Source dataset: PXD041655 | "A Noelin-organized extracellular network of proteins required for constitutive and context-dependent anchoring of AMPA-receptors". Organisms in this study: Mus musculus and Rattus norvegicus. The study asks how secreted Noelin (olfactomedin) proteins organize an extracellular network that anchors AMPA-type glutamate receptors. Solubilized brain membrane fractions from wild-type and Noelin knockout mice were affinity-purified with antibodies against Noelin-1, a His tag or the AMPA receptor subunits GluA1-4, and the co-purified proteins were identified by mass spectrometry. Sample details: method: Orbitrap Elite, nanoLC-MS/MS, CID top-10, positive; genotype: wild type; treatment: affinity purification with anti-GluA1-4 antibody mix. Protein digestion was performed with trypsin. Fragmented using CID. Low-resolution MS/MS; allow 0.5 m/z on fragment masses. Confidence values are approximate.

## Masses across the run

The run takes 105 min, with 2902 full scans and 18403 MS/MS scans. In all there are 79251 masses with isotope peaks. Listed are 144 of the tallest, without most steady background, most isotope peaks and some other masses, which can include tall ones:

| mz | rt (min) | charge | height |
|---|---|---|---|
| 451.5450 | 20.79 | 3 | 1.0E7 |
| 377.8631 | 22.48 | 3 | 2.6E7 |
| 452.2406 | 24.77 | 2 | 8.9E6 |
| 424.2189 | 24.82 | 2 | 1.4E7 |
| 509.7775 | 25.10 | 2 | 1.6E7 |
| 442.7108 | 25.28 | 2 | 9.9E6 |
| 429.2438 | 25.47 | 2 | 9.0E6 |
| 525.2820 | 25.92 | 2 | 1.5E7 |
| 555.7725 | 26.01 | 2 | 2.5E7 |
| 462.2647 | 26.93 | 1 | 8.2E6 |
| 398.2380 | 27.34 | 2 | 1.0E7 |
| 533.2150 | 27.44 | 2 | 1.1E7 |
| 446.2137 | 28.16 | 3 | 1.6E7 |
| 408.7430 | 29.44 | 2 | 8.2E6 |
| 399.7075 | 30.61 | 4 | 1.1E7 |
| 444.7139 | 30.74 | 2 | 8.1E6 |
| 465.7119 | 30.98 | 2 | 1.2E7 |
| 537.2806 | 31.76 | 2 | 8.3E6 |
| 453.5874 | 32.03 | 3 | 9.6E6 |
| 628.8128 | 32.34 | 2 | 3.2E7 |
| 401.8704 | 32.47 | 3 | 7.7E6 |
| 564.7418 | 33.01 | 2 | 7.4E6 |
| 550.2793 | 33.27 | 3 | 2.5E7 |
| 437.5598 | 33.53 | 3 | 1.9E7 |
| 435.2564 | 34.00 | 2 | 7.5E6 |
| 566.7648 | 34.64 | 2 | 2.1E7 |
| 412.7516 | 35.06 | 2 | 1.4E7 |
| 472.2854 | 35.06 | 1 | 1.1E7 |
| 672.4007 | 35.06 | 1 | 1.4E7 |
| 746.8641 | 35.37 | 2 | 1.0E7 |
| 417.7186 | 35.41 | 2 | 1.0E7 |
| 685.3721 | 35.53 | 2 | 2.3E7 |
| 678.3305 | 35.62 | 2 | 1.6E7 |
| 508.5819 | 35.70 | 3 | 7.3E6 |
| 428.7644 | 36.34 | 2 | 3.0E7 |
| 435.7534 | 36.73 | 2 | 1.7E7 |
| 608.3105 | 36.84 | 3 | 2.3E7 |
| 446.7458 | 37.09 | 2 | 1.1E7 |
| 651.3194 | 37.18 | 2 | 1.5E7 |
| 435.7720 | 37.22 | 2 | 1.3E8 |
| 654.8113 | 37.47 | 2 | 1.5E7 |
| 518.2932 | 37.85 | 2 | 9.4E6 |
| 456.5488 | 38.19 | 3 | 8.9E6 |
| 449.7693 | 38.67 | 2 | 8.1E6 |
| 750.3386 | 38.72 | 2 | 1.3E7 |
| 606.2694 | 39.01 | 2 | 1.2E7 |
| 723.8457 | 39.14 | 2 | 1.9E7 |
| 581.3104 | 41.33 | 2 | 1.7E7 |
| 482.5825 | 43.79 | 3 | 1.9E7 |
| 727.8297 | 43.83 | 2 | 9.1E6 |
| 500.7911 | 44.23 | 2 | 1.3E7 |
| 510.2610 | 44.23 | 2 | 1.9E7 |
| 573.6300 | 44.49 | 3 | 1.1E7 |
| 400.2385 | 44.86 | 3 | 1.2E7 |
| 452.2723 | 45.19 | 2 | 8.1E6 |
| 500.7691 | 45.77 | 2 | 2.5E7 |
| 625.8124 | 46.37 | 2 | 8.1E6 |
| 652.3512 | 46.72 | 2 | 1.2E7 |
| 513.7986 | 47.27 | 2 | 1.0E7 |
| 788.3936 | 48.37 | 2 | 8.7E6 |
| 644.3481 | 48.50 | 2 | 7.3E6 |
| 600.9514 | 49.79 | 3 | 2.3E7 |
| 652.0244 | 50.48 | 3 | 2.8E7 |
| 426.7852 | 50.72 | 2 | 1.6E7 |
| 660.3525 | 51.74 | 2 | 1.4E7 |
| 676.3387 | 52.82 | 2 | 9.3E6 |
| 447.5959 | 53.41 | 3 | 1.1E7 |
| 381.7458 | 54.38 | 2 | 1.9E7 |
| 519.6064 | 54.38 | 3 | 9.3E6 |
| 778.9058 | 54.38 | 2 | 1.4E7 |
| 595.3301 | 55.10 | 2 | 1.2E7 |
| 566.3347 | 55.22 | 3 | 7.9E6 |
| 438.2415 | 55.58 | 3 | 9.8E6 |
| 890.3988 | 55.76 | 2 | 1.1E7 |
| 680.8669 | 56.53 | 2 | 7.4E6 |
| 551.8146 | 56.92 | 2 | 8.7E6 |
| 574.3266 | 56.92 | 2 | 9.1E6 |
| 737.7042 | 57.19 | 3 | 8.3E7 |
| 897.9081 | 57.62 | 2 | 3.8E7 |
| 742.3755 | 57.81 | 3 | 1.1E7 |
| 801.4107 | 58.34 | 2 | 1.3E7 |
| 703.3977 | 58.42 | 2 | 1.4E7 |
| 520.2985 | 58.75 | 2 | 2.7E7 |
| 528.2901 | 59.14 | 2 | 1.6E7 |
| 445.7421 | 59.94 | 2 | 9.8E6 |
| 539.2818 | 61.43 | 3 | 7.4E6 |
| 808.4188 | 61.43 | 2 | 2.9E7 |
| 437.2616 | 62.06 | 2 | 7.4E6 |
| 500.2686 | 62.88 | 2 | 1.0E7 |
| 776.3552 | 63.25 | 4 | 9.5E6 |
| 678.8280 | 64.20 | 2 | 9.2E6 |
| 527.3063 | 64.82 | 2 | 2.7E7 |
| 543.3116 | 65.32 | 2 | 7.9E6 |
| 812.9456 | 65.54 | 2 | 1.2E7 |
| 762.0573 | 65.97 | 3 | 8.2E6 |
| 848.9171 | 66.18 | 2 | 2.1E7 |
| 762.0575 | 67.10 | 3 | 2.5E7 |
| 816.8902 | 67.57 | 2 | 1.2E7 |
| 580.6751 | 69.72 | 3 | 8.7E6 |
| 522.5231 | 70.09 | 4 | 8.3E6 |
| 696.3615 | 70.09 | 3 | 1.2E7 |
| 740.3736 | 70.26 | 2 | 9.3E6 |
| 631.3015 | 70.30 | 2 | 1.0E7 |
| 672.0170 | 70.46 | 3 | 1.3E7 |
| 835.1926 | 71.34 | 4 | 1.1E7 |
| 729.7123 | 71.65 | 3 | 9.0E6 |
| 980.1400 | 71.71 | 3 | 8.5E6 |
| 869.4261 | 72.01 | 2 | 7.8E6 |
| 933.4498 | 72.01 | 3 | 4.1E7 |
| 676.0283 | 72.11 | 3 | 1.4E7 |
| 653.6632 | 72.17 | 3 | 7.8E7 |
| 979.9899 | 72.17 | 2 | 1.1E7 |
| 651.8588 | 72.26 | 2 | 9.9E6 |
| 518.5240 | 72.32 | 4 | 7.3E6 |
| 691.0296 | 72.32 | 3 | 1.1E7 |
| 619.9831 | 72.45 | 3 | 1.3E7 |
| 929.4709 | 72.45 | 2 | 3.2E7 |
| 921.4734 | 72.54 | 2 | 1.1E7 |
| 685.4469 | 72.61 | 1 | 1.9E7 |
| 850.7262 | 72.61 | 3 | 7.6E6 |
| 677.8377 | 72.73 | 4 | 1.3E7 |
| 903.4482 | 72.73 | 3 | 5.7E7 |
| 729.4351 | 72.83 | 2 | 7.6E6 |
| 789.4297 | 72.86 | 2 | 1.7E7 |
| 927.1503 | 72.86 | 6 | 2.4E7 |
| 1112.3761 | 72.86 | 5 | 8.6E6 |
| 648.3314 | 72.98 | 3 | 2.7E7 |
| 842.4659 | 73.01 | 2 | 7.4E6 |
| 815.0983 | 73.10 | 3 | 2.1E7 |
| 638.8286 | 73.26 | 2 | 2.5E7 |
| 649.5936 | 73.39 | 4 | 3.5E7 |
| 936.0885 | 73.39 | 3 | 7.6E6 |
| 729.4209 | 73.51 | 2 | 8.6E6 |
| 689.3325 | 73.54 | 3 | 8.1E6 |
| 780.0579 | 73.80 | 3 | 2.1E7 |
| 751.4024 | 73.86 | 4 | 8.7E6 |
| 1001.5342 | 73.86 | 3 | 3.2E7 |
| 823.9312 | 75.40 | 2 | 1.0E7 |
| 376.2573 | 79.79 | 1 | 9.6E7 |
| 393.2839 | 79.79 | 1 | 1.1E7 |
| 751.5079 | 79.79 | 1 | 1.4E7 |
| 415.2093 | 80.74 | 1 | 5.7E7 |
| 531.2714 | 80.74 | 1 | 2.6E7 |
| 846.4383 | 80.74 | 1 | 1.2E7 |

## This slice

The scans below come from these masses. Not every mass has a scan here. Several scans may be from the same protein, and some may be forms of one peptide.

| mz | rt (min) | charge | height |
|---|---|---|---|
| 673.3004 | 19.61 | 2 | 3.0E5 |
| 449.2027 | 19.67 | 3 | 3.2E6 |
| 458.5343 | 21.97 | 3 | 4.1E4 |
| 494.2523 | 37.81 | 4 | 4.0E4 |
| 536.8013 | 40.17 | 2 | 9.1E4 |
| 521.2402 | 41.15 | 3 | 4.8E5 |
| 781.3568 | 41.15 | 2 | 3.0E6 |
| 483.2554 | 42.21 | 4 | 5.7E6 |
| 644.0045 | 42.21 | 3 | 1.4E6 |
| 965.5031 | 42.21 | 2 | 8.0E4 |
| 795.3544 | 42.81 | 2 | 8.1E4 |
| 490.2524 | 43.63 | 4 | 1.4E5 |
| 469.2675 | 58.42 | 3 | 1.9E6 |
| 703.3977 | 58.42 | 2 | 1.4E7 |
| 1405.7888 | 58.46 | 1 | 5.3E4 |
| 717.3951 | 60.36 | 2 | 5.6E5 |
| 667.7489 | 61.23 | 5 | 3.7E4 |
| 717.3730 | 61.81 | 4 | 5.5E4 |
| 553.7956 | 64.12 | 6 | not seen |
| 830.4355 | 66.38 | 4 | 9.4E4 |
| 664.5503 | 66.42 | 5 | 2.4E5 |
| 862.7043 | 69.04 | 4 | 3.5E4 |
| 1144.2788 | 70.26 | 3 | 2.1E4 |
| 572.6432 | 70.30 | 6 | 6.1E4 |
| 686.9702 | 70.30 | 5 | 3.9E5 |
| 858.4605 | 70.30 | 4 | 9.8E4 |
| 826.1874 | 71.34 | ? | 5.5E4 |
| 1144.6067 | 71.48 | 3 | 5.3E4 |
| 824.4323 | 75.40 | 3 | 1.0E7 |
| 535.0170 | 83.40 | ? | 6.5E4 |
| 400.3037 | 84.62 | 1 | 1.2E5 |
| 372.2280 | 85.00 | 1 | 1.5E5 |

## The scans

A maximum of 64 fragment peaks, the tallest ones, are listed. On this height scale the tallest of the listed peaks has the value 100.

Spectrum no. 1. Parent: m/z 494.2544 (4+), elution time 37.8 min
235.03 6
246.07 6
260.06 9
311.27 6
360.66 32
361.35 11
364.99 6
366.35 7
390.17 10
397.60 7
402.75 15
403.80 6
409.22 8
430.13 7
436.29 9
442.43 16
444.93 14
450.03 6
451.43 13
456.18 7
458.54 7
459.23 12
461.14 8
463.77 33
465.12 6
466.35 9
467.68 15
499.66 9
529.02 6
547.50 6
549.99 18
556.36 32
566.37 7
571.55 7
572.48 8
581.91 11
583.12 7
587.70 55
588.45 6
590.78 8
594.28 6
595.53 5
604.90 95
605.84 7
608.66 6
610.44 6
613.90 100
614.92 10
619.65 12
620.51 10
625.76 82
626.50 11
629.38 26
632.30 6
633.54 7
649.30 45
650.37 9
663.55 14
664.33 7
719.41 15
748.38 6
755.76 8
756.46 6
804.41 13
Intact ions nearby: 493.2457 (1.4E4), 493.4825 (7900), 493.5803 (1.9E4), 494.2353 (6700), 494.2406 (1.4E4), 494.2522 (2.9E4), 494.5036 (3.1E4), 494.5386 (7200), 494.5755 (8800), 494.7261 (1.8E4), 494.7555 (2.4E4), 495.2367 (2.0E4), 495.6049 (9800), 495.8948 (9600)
Proposed sequence: VNIHGGAVS[Formyl]LGHPIGM[Oxidation]SGAR
P(correct): 90%
Source protein: Acetyl-CoA acetyltransferase, mitochondrial (Acat1, Q8QZT1)
Interpreted peaks:
- y2, 246.07
- y4, 390.17
- y8(2+), 402.75
- y14(3+), 466.35
- y10(2+), 499.66
- y11(2+), 556.36
- y18(3+), 587.70
- y6, 594.28
- y12(2+), 613.90
- b7-17, 632.30
- b7, 649.30
- b7 isotope, 650.37
- y13(2+), 663.55
- b15(2+), 719.41
- b8, 748.38
- y8, 804.41

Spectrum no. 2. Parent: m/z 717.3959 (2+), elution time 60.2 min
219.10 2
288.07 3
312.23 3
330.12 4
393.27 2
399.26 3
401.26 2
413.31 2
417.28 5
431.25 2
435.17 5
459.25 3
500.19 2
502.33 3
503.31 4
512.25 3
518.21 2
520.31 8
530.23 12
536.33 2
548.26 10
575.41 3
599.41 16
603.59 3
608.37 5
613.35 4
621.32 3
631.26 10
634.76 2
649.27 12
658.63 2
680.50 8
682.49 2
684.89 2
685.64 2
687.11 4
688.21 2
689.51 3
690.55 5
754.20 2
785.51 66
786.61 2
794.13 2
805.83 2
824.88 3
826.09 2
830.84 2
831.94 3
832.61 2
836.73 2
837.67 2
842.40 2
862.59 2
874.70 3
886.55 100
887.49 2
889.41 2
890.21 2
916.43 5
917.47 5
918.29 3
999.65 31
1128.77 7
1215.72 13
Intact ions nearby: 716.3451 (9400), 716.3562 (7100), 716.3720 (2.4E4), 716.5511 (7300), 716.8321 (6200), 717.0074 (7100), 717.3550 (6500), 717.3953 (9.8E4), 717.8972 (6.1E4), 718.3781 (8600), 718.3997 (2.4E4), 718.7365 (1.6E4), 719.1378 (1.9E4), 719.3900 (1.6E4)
Proposed sequence: FASEITPITIS[Formyl]VK
P(correct): 55%
Alternative assignments: FASEITPIT[Formyl]ISVK (30%); something unlisted (15%)
Source protein: Acetyl-CoA acetyltransferase, mitochondrial (Acat1, Q8QZT1)
Interpreted peaks for the leading candidate:
- b2, 219.10
- b3-18, 288.07
- b4-18, 417.28
- b4, 435.17
- a5, 520.31
- b5-18, 530.23
- b5, 548.26
- y5, 575.41
- y11-18(2+), 599.41
- y11(2+), 608.37
- a6, 621.32
- b6-18, 631.26
- b6, 649.27
- y7, 785.51
- y7 isotope, 786.61
- y8, 886.55
- y8 isotope, 887.49
- y9, 999.65
- y10, 1128.77
- y11, 1215.72

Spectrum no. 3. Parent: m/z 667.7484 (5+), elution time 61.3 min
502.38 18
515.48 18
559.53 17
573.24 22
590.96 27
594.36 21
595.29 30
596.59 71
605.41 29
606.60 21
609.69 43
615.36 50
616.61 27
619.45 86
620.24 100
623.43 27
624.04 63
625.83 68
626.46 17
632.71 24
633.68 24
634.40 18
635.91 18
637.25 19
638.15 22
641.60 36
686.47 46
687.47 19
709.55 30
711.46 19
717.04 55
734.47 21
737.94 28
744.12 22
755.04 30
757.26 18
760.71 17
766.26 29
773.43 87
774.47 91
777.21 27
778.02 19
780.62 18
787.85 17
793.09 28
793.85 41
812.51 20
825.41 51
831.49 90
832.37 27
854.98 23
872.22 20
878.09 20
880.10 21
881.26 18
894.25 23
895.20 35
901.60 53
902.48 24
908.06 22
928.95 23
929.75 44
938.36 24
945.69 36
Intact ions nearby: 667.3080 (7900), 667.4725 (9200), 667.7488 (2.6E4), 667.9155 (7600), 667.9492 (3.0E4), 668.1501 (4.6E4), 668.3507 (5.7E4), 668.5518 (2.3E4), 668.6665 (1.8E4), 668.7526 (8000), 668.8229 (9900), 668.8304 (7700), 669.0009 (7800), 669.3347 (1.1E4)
Proposed sequence: IVVHM[Oxidation]AHALKPGEFGLASIC[Carbamidomethyl]N[Deamidated]GGGGASALLIEK
P(correct): 60%
Alternative assignments: something unlisted (40%)
Source protein: Acetyl-CoA acetyltransferase, mitochondrial (Acat1, Q8QZT1), if the peptide is right
Interpreted peaks:
- y4, 502.38
- y5, 615.36
- y6, 686.47
- y6 isotope, 687.47
- y7, 773.43
- y19(2+), 895.20
- y9, 901.60
- y9 isotope, 902.48
- b18(2+), 938.36

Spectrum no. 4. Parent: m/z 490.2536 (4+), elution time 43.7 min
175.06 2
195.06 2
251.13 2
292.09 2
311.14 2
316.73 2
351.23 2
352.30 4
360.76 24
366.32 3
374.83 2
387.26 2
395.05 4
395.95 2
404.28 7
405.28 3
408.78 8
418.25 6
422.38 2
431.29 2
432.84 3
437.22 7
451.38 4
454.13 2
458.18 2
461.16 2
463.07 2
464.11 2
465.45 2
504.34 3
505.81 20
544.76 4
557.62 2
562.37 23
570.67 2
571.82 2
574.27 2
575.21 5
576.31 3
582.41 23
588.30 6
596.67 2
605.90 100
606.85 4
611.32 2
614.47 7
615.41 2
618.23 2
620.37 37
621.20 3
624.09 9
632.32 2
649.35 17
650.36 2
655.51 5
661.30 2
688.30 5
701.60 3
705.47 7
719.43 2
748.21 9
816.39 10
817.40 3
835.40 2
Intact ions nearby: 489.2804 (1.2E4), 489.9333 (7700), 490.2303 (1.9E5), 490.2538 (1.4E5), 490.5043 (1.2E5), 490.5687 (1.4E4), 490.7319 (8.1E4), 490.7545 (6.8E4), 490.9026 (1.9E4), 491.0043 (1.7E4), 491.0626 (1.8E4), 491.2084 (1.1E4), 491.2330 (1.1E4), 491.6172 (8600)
Against scan 1, this peptide measures about 16.00 Da lighter. Shared peaks include that scan's b7. Moved by the same mass, divided by the ion's charge: scan 1's y12(2+) to 605.90, y13(2+) to 655.51, y18(3+) to 582.41.
Proposed sequence: VNIHGGAVSLGHPIGMS[Formyl]GAR
P(correct): 85%
Alternative assignments: something unlisted (15%)
Source protein: Acetyl-CoA acetyltransferase, mitochondrial (Acat1, Q8QZT1)
Interpreted peaks:
- y8(2+), 408.78
- b5-17, 504.34
- y10(2+), 505.81
- y11(2+), 562.37
- y18(3+), 582.41
- y6-18, 588.30
- y12(2+), 605.90
- b13(2+), 620.37
- b7-17, 632.32
- b7, 649.35
- b7 isotope, 650.36
- y13(2+), 655.51
- b15(2+), 705.47
- y16(2+) or b8, 748.21
- y8, 816.39

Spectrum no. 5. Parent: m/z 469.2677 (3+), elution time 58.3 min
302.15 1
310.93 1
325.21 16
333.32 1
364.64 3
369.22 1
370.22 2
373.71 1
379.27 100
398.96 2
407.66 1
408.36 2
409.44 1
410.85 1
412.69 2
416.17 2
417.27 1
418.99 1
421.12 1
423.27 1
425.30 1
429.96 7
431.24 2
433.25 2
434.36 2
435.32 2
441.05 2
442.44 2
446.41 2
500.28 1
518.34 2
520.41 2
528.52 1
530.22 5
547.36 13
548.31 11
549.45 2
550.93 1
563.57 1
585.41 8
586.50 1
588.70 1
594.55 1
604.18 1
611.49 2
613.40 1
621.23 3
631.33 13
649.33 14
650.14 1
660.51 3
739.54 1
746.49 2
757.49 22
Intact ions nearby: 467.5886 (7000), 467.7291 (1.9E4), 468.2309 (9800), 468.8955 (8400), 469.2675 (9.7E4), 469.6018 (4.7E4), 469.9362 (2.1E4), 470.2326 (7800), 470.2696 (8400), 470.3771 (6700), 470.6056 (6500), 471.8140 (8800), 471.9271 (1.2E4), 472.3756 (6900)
Proposed sequence: FASEITPITISVK
P(correct): 99%
Source protein: Acetyl-CoA acetyltransferase, mitochondrial (Acat1, Q8QZT1)
Interpreted peaks:
- b6(2+), 325.21
- y7(2+), 379.27
- y8(2+), 429.96
- b5-18, 530.22
- y5, 547.36
- y11-18(2+), 585.41
- b6-18, 631.33
- b6, 649.33
- b6 isotope, 650.14
- y6, 660.51
- b7, 746.49
- y7, 757.49

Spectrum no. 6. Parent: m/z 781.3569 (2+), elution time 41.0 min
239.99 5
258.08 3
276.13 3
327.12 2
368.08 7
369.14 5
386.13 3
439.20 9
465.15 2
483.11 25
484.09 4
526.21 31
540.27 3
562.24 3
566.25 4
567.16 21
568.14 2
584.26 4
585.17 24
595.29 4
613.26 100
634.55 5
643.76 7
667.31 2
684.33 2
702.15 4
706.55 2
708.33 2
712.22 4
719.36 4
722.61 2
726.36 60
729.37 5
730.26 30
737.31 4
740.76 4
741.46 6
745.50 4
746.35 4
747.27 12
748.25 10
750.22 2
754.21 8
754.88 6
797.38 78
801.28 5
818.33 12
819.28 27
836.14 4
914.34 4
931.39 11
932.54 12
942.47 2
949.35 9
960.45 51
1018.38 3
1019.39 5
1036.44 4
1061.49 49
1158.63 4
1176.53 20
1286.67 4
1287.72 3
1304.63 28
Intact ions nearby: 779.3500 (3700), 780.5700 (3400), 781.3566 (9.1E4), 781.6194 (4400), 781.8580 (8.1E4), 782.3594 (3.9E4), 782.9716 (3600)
Proposed sequence: QEQDTYALSSYTR
P(correct): 99%
Source protein: Acetyl-CoA acetyltransferase, mitochondrial (Acat1, Q8QZT1)
Interpreted peaks:
- b2-18, 239.99
- b2, 258.08
- y2, 276.13
- b3-18, 368.08
- b3, 386.13
- y3, 439.20
- b4-18, 483.11
- y4, 526.21
- b5-18, 584.26
- b5-17, 585.17
- y5-18, 595.29
- y5, 613.26
- y6, 726.36
- a6, 737.31
- b6-18, 747.27
- y7, 797.38
- b7-18, 818.33
- b7-17, 819.28
- b8-18, 931.39
- y8-18, 942.47
- b8, 949.35
- y8, 960.45
- b9-18, 1018.38
- b9-17, 1019.39
- b9, 1036.44
- y9, 1061.49
- y10, 1176.53
- y11, 1304.63

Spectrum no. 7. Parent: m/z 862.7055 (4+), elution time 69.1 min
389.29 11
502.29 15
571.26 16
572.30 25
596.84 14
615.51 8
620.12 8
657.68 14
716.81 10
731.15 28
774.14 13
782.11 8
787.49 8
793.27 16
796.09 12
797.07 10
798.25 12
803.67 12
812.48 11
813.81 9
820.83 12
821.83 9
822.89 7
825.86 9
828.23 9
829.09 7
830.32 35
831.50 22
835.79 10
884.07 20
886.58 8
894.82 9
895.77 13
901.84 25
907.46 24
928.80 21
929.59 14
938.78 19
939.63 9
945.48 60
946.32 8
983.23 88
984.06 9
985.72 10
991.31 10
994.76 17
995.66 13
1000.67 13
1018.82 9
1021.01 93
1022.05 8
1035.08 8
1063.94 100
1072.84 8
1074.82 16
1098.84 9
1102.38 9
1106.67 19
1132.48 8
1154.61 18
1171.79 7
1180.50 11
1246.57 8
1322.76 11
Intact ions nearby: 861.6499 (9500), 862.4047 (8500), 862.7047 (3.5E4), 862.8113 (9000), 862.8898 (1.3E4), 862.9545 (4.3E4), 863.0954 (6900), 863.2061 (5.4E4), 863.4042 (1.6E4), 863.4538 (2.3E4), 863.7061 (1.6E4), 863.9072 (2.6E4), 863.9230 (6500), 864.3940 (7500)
Proposed sequence: IVVHM[Oxidation]AHALKPGEFGLASIC[Carbamidomethyl]N[Deamidated]GGGGASALLIEKL
P(correct): 60%
Alternative assignments: something unlisted (40%)
Source protein: Acetyl-CoA acetyltransferase, mitochondrial (Acat1, Q8QZT1), if the peptide is right
Interpreted peaks:
- y3, 389.29
- y4, 502.29
- y5, 615.51
- b14(2+) or b22(3+), 774.14
- y8, 886.58
- b17(2+), 894.82
- b29(3+), 945.48
- b30(3+), 983.23
- b19-18(2+), 985.72
- b19(2+), 994.76
- y30(3+), 1000.67
- b31(3+), 1021.01
- b32(3+), 1063.94
- b20(2+), 1074.82
- b25(2+), 1246.57
- y27(2+), 1322.76

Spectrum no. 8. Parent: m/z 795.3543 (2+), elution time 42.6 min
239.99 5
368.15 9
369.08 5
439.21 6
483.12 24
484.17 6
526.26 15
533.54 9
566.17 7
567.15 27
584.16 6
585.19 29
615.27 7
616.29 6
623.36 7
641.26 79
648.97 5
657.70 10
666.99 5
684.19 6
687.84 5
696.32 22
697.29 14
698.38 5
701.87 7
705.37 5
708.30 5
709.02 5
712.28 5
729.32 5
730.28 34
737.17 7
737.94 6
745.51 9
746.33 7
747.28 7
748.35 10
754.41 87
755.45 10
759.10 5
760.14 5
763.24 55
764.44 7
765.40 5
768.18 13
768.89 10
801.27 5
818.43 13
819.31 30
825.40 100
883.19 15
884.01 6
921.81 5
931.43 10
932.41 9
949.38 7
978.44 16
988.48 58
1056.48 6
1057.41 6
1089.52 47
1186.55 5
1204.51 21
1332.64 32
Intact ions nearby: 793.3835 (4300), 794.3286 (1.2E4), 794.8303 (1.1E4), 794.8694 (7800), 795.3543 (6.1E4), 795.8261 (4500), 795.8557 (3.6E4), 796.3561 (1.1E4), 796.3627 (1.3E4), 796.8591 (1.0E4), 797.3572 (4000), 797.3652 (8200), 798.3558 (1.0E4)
Compared with scan 6, the neutral mass is about 27.99 Da heavier. Shared peaks include that scan's b8, y3 and y4. Shifted by that mass: that scan's y5 to 641.26, y6 to 754.41, y7 to 825.40, y8 to 988.48, y9 to 1089.52.
Proposed sequence: QEQDTYALS[Formyl]SYTR
P(correct): 85%
Alternative assignments: something unlisted (15%)
Source protein: Acetyl-CoA acetyltransferase, mitochondrial (Acat1, Q8QZT1)
Interpreted peaks:
- b2-18, 239.99
- b3-18, 368.15
- y3, 439.21
- b4-18, 483.12
- y4, 526.26
- b5-18, 584.16
- b5-17, 585.19
- y5-18, 623.36
- y5, 641.26
- y11(2+), 666.99
- b6-18, 747.28
- b6-17, 748.35
- y6, 754.41
- y6 isotope, 755.45
- b7-18, 818.43
- b7-17, 819.31
- y7, 825.40
- b8-18, 931.43
- b8, 949.38
- y8, 988.48
- y9, 1089.52
- y10-18, 1186.55
- y10, 1204.51
- y11, 1332.64

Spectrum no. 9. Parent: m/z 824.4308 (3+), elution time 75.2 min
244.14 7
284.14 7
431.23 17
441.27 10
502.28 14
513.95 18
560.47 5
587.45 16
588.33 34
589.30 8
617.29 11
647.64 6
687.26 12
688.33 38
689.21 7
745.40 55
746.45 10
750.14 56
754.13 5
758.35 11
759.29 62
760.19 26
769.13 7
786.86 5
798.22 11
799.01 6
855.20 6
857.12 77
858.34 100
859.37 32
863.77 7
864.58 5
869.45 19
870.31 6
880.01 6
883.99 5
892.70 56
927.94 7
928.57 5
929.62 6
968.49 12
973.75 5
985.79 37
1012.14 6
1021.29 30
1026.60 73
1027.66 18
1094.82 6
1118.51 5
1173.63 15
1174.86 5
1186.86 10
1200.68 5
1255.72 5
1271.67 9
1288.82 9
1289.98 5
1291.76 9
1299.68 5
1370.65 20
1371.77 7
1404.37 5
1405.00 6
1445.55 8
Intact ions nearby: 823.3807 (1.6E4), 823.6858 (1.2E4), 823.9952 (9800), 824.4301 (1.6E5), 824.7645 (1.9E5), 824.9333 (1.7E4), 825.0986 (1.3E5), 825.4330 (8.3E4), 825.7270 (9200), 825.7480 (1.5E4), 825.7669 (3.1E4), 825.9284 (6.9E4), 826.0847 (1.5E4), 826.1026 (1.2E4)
Proposed sequence: [Formyl]-IAAFADAAVDPIDFPLAPAYAVPK
P(correct): 90%
Source protein: Acetyl-CoA acetyltransferase, mitochondrial (Acat1, Q8QZT1)
Interpreted peaks:
- y2, 244.14
- b3, 284.14
- b4, 431.23
- b5, 502.28
- y10(2+), 513.95
- y11(2+), 587.45
- b6, 617.29
- b7, 688.33
- b7 isotope, 689.21
- y7, 745.40
- y7 isotope, 746.45
- y14(2+), 750.14
- b8, 759.29
- b8 isotope, 760.19
- y16(2+), 857.12
- b9, 858.34
- b9 isotope, 859.37
- y17(2+), 892.70
- y18(2+), 927.94
- y9, 929.62
- y19(2+), 985.79
- y20-18(2+), 1012.14
- y20(2+), 1021.29
- y10, 1026.60
- y10 isotope, 1027.66
- y21(2+), 1094.82
- y11, 1173.63
- y12-17, 1271.67
- y12, 1288.82
- y12 isotope, 1289.98
- b14, 1445.55

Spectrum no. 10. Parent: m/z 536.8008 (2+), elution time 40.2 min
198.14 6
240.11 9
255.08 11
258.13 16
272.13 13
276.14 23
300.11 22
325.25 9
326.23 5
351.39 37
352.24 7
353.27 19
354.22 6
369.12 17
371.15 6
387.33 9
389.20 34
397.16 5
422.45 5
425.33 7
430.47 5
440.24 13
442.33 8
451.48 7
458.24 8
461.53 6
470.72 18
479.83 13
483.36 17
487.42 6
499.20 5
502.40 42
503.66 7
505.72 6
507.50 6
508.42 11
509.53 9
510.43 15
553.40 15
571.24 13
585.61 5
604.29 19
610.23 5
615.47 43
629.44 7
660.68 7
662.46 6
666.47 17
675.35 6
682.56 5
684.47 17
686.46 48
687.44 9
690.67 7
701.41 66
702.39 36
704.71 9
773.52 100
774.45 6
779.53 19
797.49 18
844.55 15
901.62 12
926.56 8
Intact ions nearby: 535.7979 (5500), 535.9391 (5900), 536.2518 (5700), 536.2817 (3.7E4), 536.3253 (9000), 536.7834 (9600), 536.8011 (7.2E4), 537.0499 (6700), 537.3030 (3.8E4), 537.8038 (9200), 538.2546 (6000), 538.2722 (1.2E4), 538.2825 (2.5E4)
Proposed sequence: GGGGASALLIEK
P(correct): 99%
Source protein: Acetyl-CoA acetyltransferase, mitochondrial (Acat1, Q8QZT1)
Interpreted peaks:
- y2-18, 258.13
- a5, 272.13
- y2, 276.14
- b5, 300.11
- b6-18, 369.12
- y7(2+) or b6, 387.33
- y3, 389.20
- b7-18, 440.24
- y9(2+), 451.48
- b7, 458.24
- y10(2+), 479.83
- y4, 502.40
- y11(2+), 508.42
- b8-18, 553.40
- b8, 571.24
- y5, 615.47
- b9-18, 666.47
- b9, 684.47
- y6, 686.46
- y6 isotope, 687.44
- y7, 773.52
- y7 isotope, 774.45
- b10-18, 779.53
- b10, 797.49
- y8, 844.55
- y9, 901.62
- b11, 926.56

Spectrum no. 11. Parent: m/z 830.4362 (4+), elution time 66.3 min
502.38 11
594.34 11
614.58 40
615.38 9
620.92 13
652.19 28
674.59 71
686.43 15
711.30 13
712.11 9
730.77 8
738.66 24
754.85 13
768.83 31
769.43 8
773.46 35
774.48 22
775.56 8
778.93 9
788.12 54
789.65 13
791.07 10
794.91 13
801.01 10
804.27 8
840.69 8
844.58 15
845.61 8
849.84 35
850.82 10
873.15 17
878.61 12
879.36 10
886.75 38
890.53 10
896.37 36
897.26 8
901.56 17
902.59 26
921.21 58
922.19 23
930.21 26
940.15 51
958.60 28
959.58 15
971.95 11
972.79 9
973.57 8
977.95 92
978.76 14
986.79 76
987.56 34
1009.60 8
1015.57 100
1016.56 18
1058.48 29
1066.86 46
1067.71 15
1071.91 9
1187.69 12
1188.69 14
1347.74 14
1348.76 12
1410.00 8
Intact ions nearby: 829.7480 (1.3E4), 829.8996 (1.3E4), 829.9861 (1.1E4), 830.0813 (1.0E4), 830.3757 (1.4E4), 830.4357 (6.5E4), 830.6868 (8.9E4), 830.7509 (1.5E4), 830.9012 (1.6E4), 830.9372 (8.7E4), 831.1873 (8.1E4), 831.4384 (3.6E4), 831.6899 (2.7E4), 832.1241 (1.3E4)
Relative to scan 10, this peptide measures about 2246.13 Da heavier. The peaks in common include scan 10's y4, y5, y6, y7, y8 and y9.
Proposed sequence: IVVHMAHALKPGEFGLASIC[Carbamidomethyl]N[Deamidated]GGGGASALLIEK
P(correct): 85%
Alternative assignments: something unlisted (15%)
Source protein: Acetyl-CoA acetyltransferase, mitochondrial (Acat1, Q8QZT1)
Interpreted peaks:
- y4, 502.38
- y13(2+), 594.34
- y5, 615.38
- y14(2+), 674.59
- y6, 686.43
- b22(3+), 768.83
- y7, 773.46
- b23(3+), 788.12
- y8, 844.58
- y8 isotope, 845.61
- b17(2+), 886.75
- y9, 901.56
- b18-18(2+), 921.21
- b18(2+), 930.21
- b29(3+), 940.15
- y10, 958.60
- y10 isotope, 959.58
- b19(2+), 986.79
- y11, 1015.57
- y11 isotope, 1016.56
- b20(2+), 1066.86
- y13, 1187.69
- y14, 1347.74
- y14 isotope, 1348.76

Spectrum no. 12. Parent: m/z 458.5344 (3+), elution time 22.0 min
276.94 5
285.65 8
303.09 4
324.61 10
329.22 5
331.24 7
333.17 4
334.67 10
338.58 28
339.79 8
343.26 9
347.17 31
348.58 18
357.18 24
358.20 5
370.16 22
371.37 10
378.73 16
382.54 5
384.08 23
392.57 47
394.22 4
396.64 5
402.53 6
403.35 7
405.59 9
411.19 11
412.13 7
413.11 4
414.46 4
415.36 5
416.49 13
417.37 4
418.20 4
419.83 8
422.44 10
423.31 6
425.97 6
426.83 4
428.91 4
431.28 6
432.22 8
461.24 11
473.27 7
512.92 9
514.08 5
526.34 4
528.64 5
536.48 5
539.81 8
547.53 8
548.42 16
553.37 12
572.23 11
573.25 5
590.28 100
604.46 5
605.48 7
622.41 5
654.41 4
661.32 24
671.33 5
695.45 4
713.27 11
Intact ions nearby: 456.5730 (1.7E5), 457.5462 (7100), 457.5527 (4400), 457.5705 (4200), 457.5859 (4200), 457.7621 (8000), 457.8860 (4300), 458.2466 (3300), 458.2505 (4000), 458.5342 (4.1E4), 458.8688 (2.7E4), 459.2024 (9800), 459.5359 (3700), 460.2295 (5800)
Proposed sequence: IHMGNC[Carbamidomethyl]AENT[Formyl]AK
P(correct): 85%
Alternative assignments: something unlisted (15%)
Source protein: Acetyl-CoA acetyltransferase, mitochondrial (Acat1, Q8QZT1)
Interpreted peaks:
- y3-18, 329.22
- y3, 347.17
- b6(2+), 357.18
- b7(2+), 392.57
- y7(2+) or a4, 411.19
- y4, 461.24
- b5 or y10-18(2+), 553.37
- y5-18, 572.23
- y5, 590.28
- y6, 661.32
- b6, 713.27

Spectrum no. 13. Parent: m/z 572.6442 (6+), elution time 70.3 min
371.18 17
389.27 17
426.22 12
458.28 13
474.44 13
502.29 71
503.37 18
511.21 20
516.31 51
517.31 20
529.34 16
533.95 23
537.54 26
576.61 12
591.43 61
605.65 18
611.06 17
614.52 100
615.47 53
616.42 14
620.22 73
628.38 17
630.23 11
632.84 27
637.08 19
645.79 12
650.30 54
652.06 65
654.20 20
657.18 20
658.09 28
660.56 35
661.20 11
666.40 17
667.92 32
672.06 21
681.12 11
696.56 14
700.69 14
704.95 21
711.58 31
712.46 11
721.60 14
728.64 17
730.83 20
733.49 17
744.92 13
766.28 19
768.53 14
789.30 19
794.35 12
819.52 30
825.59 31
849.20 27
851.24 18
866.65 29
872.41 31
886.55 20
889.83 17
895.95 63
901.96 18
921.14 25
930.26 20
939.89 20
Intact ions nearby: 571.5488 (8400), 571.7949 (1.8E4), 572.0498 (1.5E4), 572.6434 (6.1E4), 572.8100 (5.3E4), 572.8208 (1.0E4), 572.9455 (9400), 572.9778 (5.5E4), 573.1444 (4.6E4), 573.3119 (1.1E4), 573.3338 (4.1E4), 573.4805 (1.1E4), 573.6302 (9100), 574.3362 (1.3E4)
Proposed sequence: IVVHMAHALKPGEFGLASIC[Carbamidomethyl]NGGGGASALLIEKL
P(correct): 90%
Source protein: Acetyl-CoA acetyltransferase, mitochondrial (Acat1, Q8QZT1)
Interpreted peaks:
- y3, 389.27
- y4, 502.29
- y4 isotope, 503.37
- b17(3+), 591.43
- b20(3+), 711.58
- y6, 728.64
- b25(3+), 825.59
- y8 or b17(2+), 886.55
- b18(2+), 930.26

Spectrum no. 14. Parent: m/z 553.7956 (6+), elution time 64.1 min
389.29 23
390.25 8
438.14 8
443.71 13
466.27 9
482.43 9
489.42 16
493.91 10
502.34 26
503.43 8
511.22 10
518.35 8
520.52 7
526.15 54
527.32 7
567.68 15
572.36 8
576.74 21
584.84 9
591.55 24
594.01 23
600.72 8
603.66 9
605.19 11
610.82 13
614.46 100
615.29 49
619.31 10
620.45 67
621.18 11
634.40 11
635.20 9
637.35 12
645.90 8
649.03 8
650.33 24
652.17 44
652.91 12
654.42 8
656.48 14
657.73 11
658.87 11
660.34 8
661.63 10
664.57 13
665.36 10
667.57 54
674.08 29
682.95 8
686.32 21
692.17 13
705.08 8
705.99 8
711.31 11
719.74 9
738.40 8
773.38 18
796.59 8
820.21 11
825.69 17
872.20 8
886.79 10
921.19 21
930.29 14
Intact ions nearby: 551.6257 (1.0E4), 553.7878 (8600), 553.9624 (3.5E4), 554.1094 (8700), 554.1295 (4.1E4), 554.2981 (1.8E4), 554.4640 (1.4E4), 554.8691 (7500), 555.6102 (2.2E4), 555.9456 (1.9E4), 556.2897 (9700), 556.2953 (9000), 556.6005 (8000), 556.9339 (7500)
Relative to scan 11, the neutral mass is about 0.99 Da lighter. The peaks in common include that scan's y4, y5, y6 and y7.
Proposed sequence: IVVHMAHALKPGEFGLASIC[Carbamidomethyl]NGGGGASALLIEK
P(correct): 90%
Source protein: Acetyl-CoA acetyltransferase, mitochondrial (Acat1, Q8QZT1)
Interpreted peaks:
- y3, 389.29
- y3 isotope, 390.25
- y4, 502.34
- y4 isotope, 503.43
- y5, 615.29
- b18(3+), 620.45
- y6, 686.32
- y7, 773.38

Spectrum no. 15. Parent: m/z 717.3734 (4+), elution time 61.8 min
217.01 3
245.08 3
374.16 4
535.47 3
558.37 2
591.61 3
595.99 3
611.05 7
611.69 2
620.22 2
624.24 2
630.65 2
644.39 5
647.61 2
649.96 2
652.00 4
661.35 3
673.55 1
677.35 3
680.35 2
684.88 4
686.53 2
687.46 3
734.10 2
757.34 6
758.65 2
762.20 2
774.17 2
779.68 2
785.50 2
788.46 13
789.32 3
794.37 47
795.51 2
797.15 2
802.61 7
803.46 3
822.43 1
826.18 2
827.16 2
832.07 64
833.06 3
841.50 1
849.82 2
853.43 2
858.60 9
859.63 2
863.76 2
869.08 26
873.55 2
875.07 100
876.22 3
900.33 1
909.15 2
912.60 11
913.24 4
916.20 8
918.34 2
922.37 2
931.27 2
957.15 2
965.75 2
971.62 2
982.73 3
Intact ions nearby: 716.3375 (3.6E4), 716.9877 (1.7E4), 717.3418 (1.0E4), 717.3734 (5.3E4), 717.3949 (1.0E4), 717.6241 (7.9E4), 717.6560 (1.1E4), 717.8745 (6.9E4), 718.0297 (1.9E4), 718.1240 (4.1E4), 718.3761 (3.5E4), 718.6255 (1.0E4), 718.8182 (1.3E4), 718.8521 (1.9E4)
Proposed sequence: MLEID[Dehydrated]PQKVNIHGGAVSLGHPIGMSGAR
P(correct): 60%
Alternative assignments: MLE[Dehydrated]IDPQKVNIHGGAVSLGHPIGMSGAR (15%); MLEIDPQKVNIHGGAVS[Dehydrated]LGHPIGMSGAR (5%); something unlisted (20%)
Source protein: Acetyl-CoA acetyltransferase, mitochondrial (Acat1, Q8QZT1), if the peptide is right
Interpreted peaks for the leading candidate:
- b2, 245.08
- b3, 374.16
- y16(2+), 734.10
- y8, 788.46
- y8 isotope, 789.32
- y24(3+), 794.37
- y17(2+), 802.61
- y25(3+), 832.07
- y18(2+), 858.60
- y26(3+), 875.07
- y27(3+), 912.60
- y19(2+), 916.20
- y20(2+), 965.75
- b19(2+), 971.62

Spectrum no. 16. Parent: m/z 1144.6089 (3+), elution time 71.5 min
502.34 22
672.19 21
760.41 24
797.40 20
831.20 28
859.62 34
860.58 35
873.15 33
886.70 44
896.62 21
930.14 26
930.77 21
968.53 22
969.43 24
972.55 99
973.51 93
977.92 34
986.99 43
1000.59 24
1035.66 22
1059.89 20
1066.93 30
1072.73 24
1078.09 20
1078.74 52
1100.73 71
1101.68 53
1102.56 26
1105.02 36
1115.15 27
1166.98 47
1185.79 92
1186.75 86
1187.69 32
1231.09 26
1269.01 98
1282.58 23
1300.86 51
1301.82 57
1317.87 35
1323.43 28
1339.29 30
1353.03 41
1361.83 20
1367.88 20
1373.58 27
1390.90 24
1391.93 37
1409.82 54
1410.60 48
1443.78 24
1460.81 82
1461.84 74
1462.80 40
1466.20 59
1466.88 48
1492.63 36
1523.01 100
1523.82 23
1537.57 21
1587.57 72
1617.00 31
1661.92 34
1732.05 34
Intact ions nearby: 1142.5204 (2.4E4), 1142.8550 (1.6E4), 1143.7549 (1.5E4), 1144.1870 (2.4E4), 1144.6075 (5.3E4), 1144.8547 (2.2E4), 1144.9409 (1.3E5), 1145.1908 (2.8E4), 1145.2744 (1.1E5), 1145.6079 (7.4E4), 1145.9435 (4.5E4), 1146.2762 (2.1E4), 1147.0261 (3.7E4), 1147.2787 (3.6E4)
Compared with scan 11, the neutral mass is about 113.09 Da heavier. The peaks in common include scan 11's b18(2+), b19(2+) and b20(2+). Moved by the same mass: that scan's y13 to 1300.86 (y14 here), y14 to 1460.81 (y15 here).
Proposed sequence: IVVHMAHALKPGEFGLASIC[Carbamidomethyl]N[Deamidated]GGGGASALLIEKL
P(correct): 65%
Alternative assignments: something unlisted (35%)
Source protein: Acetyl-CoA acetyltransferase, mitochondrial (Acat1, Q8QZT1), if the peptide is right
Interpreted peaks:
- y4, 502.34
- a7, 760.41
- y17(2+), 831.20
- b8, 859.62
- y8 or b17(2+), 886.70
- b18(2+), 930.14
- b9, 972.55
- b30(3+) or b19-18(2+), 977.92
- b19(2+), 986.99
- b20(2+), 1066.93
- a10, 1072.73
- b10, 1100.73
- b10 isotope, 1101.68
- b21-18(2+), 1115.15
- y24(2+), 1166.98
- y13, 1185.79
- y13 isotope, 1186.75
- y25(2+), 1231.09
- y14, 1300.86
- b28(2+), 1353.03
- y15-17, 1443.78
- y15, 1460.81
- y15 isotope, 1461.84
- b30(2+), 1466.20
- y30(2+), 1492.63
- y18, 1732.05

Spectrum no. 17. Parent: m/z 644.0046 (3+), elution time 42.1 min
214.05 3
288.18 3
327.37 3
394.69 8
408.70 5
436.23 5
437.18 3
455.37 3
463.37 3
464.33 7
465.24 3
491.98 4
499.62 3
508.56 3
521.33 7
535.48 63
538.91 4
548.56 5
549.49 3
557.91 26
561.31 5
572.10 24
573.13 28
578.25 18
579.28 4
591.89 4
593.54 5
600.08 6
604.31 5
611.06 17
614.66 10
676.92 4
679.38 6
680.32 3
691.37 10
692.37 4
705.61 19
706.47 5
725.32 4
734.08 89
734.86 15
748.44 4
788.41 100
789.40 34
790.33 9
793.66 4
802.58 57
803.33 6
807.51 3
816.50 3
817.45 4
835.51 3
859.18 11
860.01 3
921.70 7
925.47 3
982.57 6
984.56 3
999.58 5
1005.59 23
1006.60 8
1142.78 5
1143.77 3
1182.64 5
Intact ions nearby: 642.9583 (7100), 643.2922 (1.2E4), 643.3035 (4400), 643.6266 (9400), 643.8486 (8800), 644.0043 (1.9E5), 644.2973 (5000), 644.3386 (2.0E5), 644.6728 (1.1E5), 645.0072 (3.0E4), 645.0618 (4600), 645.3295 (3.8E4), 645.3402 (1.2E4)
Against scan 4, the neutral mass is about 27.99 Da lighter. Shifted by that mass, divided by the ion's charge: that scan's y8 to 788.41, y10(2+) to 491.98, y11(2+) to 548.56, y12(2+) to 591.89, y18(3+) to 573.13.
Proposed sequence: VNIHGGAVSLGHPIGMSGAR
P(correct): 99%
Source protein: Acetyl-CoA acetyltransferase, mitochondrial (Acat1, Q8QZT1)
Interpreted peaks:
- b3, 327.37
- y9(2+), 463.37
- b4, 464.33
- y10(2+), 491.98
- y17(3+), 535.48
- y11(2+), 548.56
- b12(2+), 572.10
- y18(3+), 573.13
- y6 or b6, 578.25
- y12(2+), 591.89
- y19(3+), 611.06
- y7, 691.37
- y7 isotope, 692.37
- b15(2+) or y15(2+), 705.61
- y16(2+), 734.08
- b8, 748.44
- y8, 788.41
- y8 isotope, 789.40
- y17(2+), 802.58
- a9, 807.51
- b9-18, 817.45
- b9, 835.51
- y18(2+), 859.18
- y9, 925.47
- y10, 982.57
- b11, 1005.59
- b11 isotope, 1006.60
- b12, 1142.78
- b12 isotope, 1143.77
- y12, 1182.64

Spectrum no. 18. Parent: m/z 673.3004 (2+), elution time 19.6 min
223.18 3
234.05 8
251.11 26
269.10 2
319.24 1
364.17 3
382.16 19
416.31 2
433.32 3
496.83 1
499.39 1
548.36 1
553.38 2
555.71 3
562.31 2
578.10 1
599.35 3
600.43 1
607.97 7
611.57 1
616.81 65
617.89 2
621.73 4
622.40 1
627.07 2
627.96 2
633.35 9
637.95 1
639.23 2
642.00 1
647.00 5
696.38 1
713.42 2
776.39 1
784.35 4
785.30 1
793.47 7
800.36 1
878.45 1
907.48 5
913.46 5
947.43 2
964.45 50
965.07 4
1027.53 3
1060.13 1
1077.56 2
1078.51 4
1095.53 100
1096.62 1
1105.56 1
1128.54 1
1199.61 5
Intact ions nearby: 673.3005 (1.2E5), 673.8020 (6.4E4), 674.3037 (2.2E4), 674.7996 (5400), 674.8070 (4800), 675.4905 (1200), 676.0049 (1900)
Against scan 12, this peptide measures about 28.00 Da lighter. Shifted by that mass: that scan's y3 to 319.24, y4 to 433.32, y5 to 562.31, y6 to 633.35.
Proposed sequence: IHMGNC[Carbamidomethyl]AENTAK
P(correct): 99%
Source protein: Acetyl-CoA acetyltransferase, mitochondrial (Acat1, Q8QZT1)
Interpreted peaks:
- a2, 223.18
- b2, 251.11
- y3, 319.24
- b3-18, 364.17
- b3, 382.16
- y4, 433.32
- b5, 553.38
- y5, 562.31
- y11-18(2+), 607.97
- y11(2+), 616.81
- y6, 633.35
- b7, 784.35
- b7 isotope, 785.30
- y7, 793.47
- y8, 907.48
- b8, 913.46
- y9, 964.45
- b9, 1027.53
- y10-17, 1078.51
- y10, 1095.53
- y10 isotope, 1096.62
- b10, 1128.54
- b11, 1199.61

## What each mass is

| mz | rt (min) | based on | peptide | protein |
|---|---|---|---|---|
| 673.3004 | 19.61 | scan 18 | IHMGNC[Carbamidomethyl]AENTAK | Acat1 |
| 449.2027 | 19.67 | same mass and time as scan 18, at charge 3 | IHMGNC[Carbamidomethyl]AENTAK | Acat1 |
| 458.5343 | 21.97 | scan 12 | IHMGNC[Carbamidomethyl]AENT[Formyl]AK | Acat1 |
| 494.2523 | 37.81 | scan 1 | VNIHGGAVS[Formyl]LGHPIGM[Oxidation]SGAR | Acat1 |
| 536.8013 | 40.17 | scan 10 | GGGGASALLIEK | Acat1 |
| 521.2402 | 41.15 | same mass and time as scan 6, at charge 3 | QEQDTYALSSYTR | Acat1 |
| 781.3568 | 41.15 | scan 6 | QEQDTYALSSYTR | Acat1 |
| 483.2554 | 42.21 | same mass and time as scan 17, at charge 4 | VNIHGGAVSLGHPIGMSGAR | Acat1 |
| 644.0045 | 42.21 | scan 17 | VNIHGGAVSLGHPIGMSGAR | Acat1 |
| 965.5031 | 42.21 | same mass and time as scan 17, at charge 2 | VNIHGGAVSLGHPIGMSGAR | Acat1 |
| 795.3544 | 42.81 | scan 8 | QEQDTYALS[Formyl]SYTR | Acat1 |
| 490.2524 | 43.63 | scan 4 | VNIHGGAVSLGHPIGMS[Formyl]GAR | Acat1 |
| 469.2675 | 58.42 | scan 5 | FASEITPITISVK | Acat1 |
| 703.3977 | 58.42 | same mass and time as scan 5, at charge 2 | FASEITPITISVK | Acat1 |
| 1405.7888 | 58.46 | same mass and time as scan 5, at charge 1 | FASEITPITISVK | Acat1 |
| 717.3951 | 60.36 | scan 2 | FASEITPITIS[Formyl]VK (site uncertain) | Acat1 |
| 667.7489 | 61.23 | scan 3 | IVVHM[Oxidation]AHALKPGEFGLASIC[Carbamidomethyl]N[Deamidated]GGGGASALLIEK (uncertain) | Acat1, if the peptide is right |
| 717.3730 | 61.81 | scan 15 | MLEID[Dehydrated]PQKVNIHGGAVSLGHPIGMSGAR (uncertain) | Acat1, if the peptide is right |
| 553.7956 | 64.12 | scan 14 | IVVHMAHALKPGEFGLASIC[Carbamidomethyl]NGGGGASALLIEK | Acat1 |
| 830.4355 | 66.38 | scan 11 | IVVHMAHALKPGEFGLASIC[Carbamidomethyl]N[Deamidated]GGGGASALLIEK | Acat1 |
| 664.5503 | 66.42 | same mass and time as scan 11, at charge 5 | IVVHMAHALKPGEFGLASIC[Carbamidomethyl]N[Deamidated]GGGGASALLIEK | Acat1 |
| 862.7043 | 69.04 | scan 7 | IVVHM[Oxidation]AHALKPGEFGLASIC[Carbamidomethyl]N[Deamidated]GGGGASALLIEKL (uncertain) | Acat1, if the peptide is right |
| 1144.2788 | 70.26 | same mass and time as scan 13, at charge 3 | IVVHMAHALKPGEFGLASIC[Carbamidomethyl]NGGGGASALLIEKL | Acat1 |
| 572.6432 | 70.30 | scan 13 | IVVHMAHALKPGEFGLASIC[Carbamidomethyl]NGGGGASALLIEKL | Acat1 |
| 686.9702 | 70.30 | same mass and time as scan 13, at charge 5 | IVVHMAHALKPGEFGLASIC[Carbamidomethyl]NGGGGASALLIEKL | Acat1 |
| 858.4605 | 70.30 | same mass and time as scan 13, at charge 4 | IVVHMAHALKPGEFGLASIC[Carbamidomethyl]NGGGGASALLIEKL | Acat1 |
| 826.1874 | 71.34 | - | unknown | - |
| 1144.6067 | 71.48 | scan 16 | IVVHMAHALKPGEFGLASIC[Carbamidomethyl]N[Deamidated]GGGGASALLIEKL (uncertain) | Acat1, if the peptide is right |
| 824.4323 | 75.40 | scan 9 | [Formyl]-IAAFADAAVDPIDFPLAPAYAVPK | Acat1 |
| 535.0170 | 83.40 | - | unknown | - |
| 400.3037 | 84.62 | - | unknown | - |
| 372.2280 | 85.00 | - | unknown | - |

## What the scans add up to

- Scans 1, 2, 4, 5, 6, 8, 9, 10, 11, 12, 13, 14, 17 and 18: 8 peptides of Acetyl-CoA acetyltransferase, mitochondrial (Acat1, Q8QZT1). These scans cover residues 188-199, 206-218, 228-240, 309-332 and 371-424 of its 424 residues. Scans 3, 7, 15 and 16 may belong here too.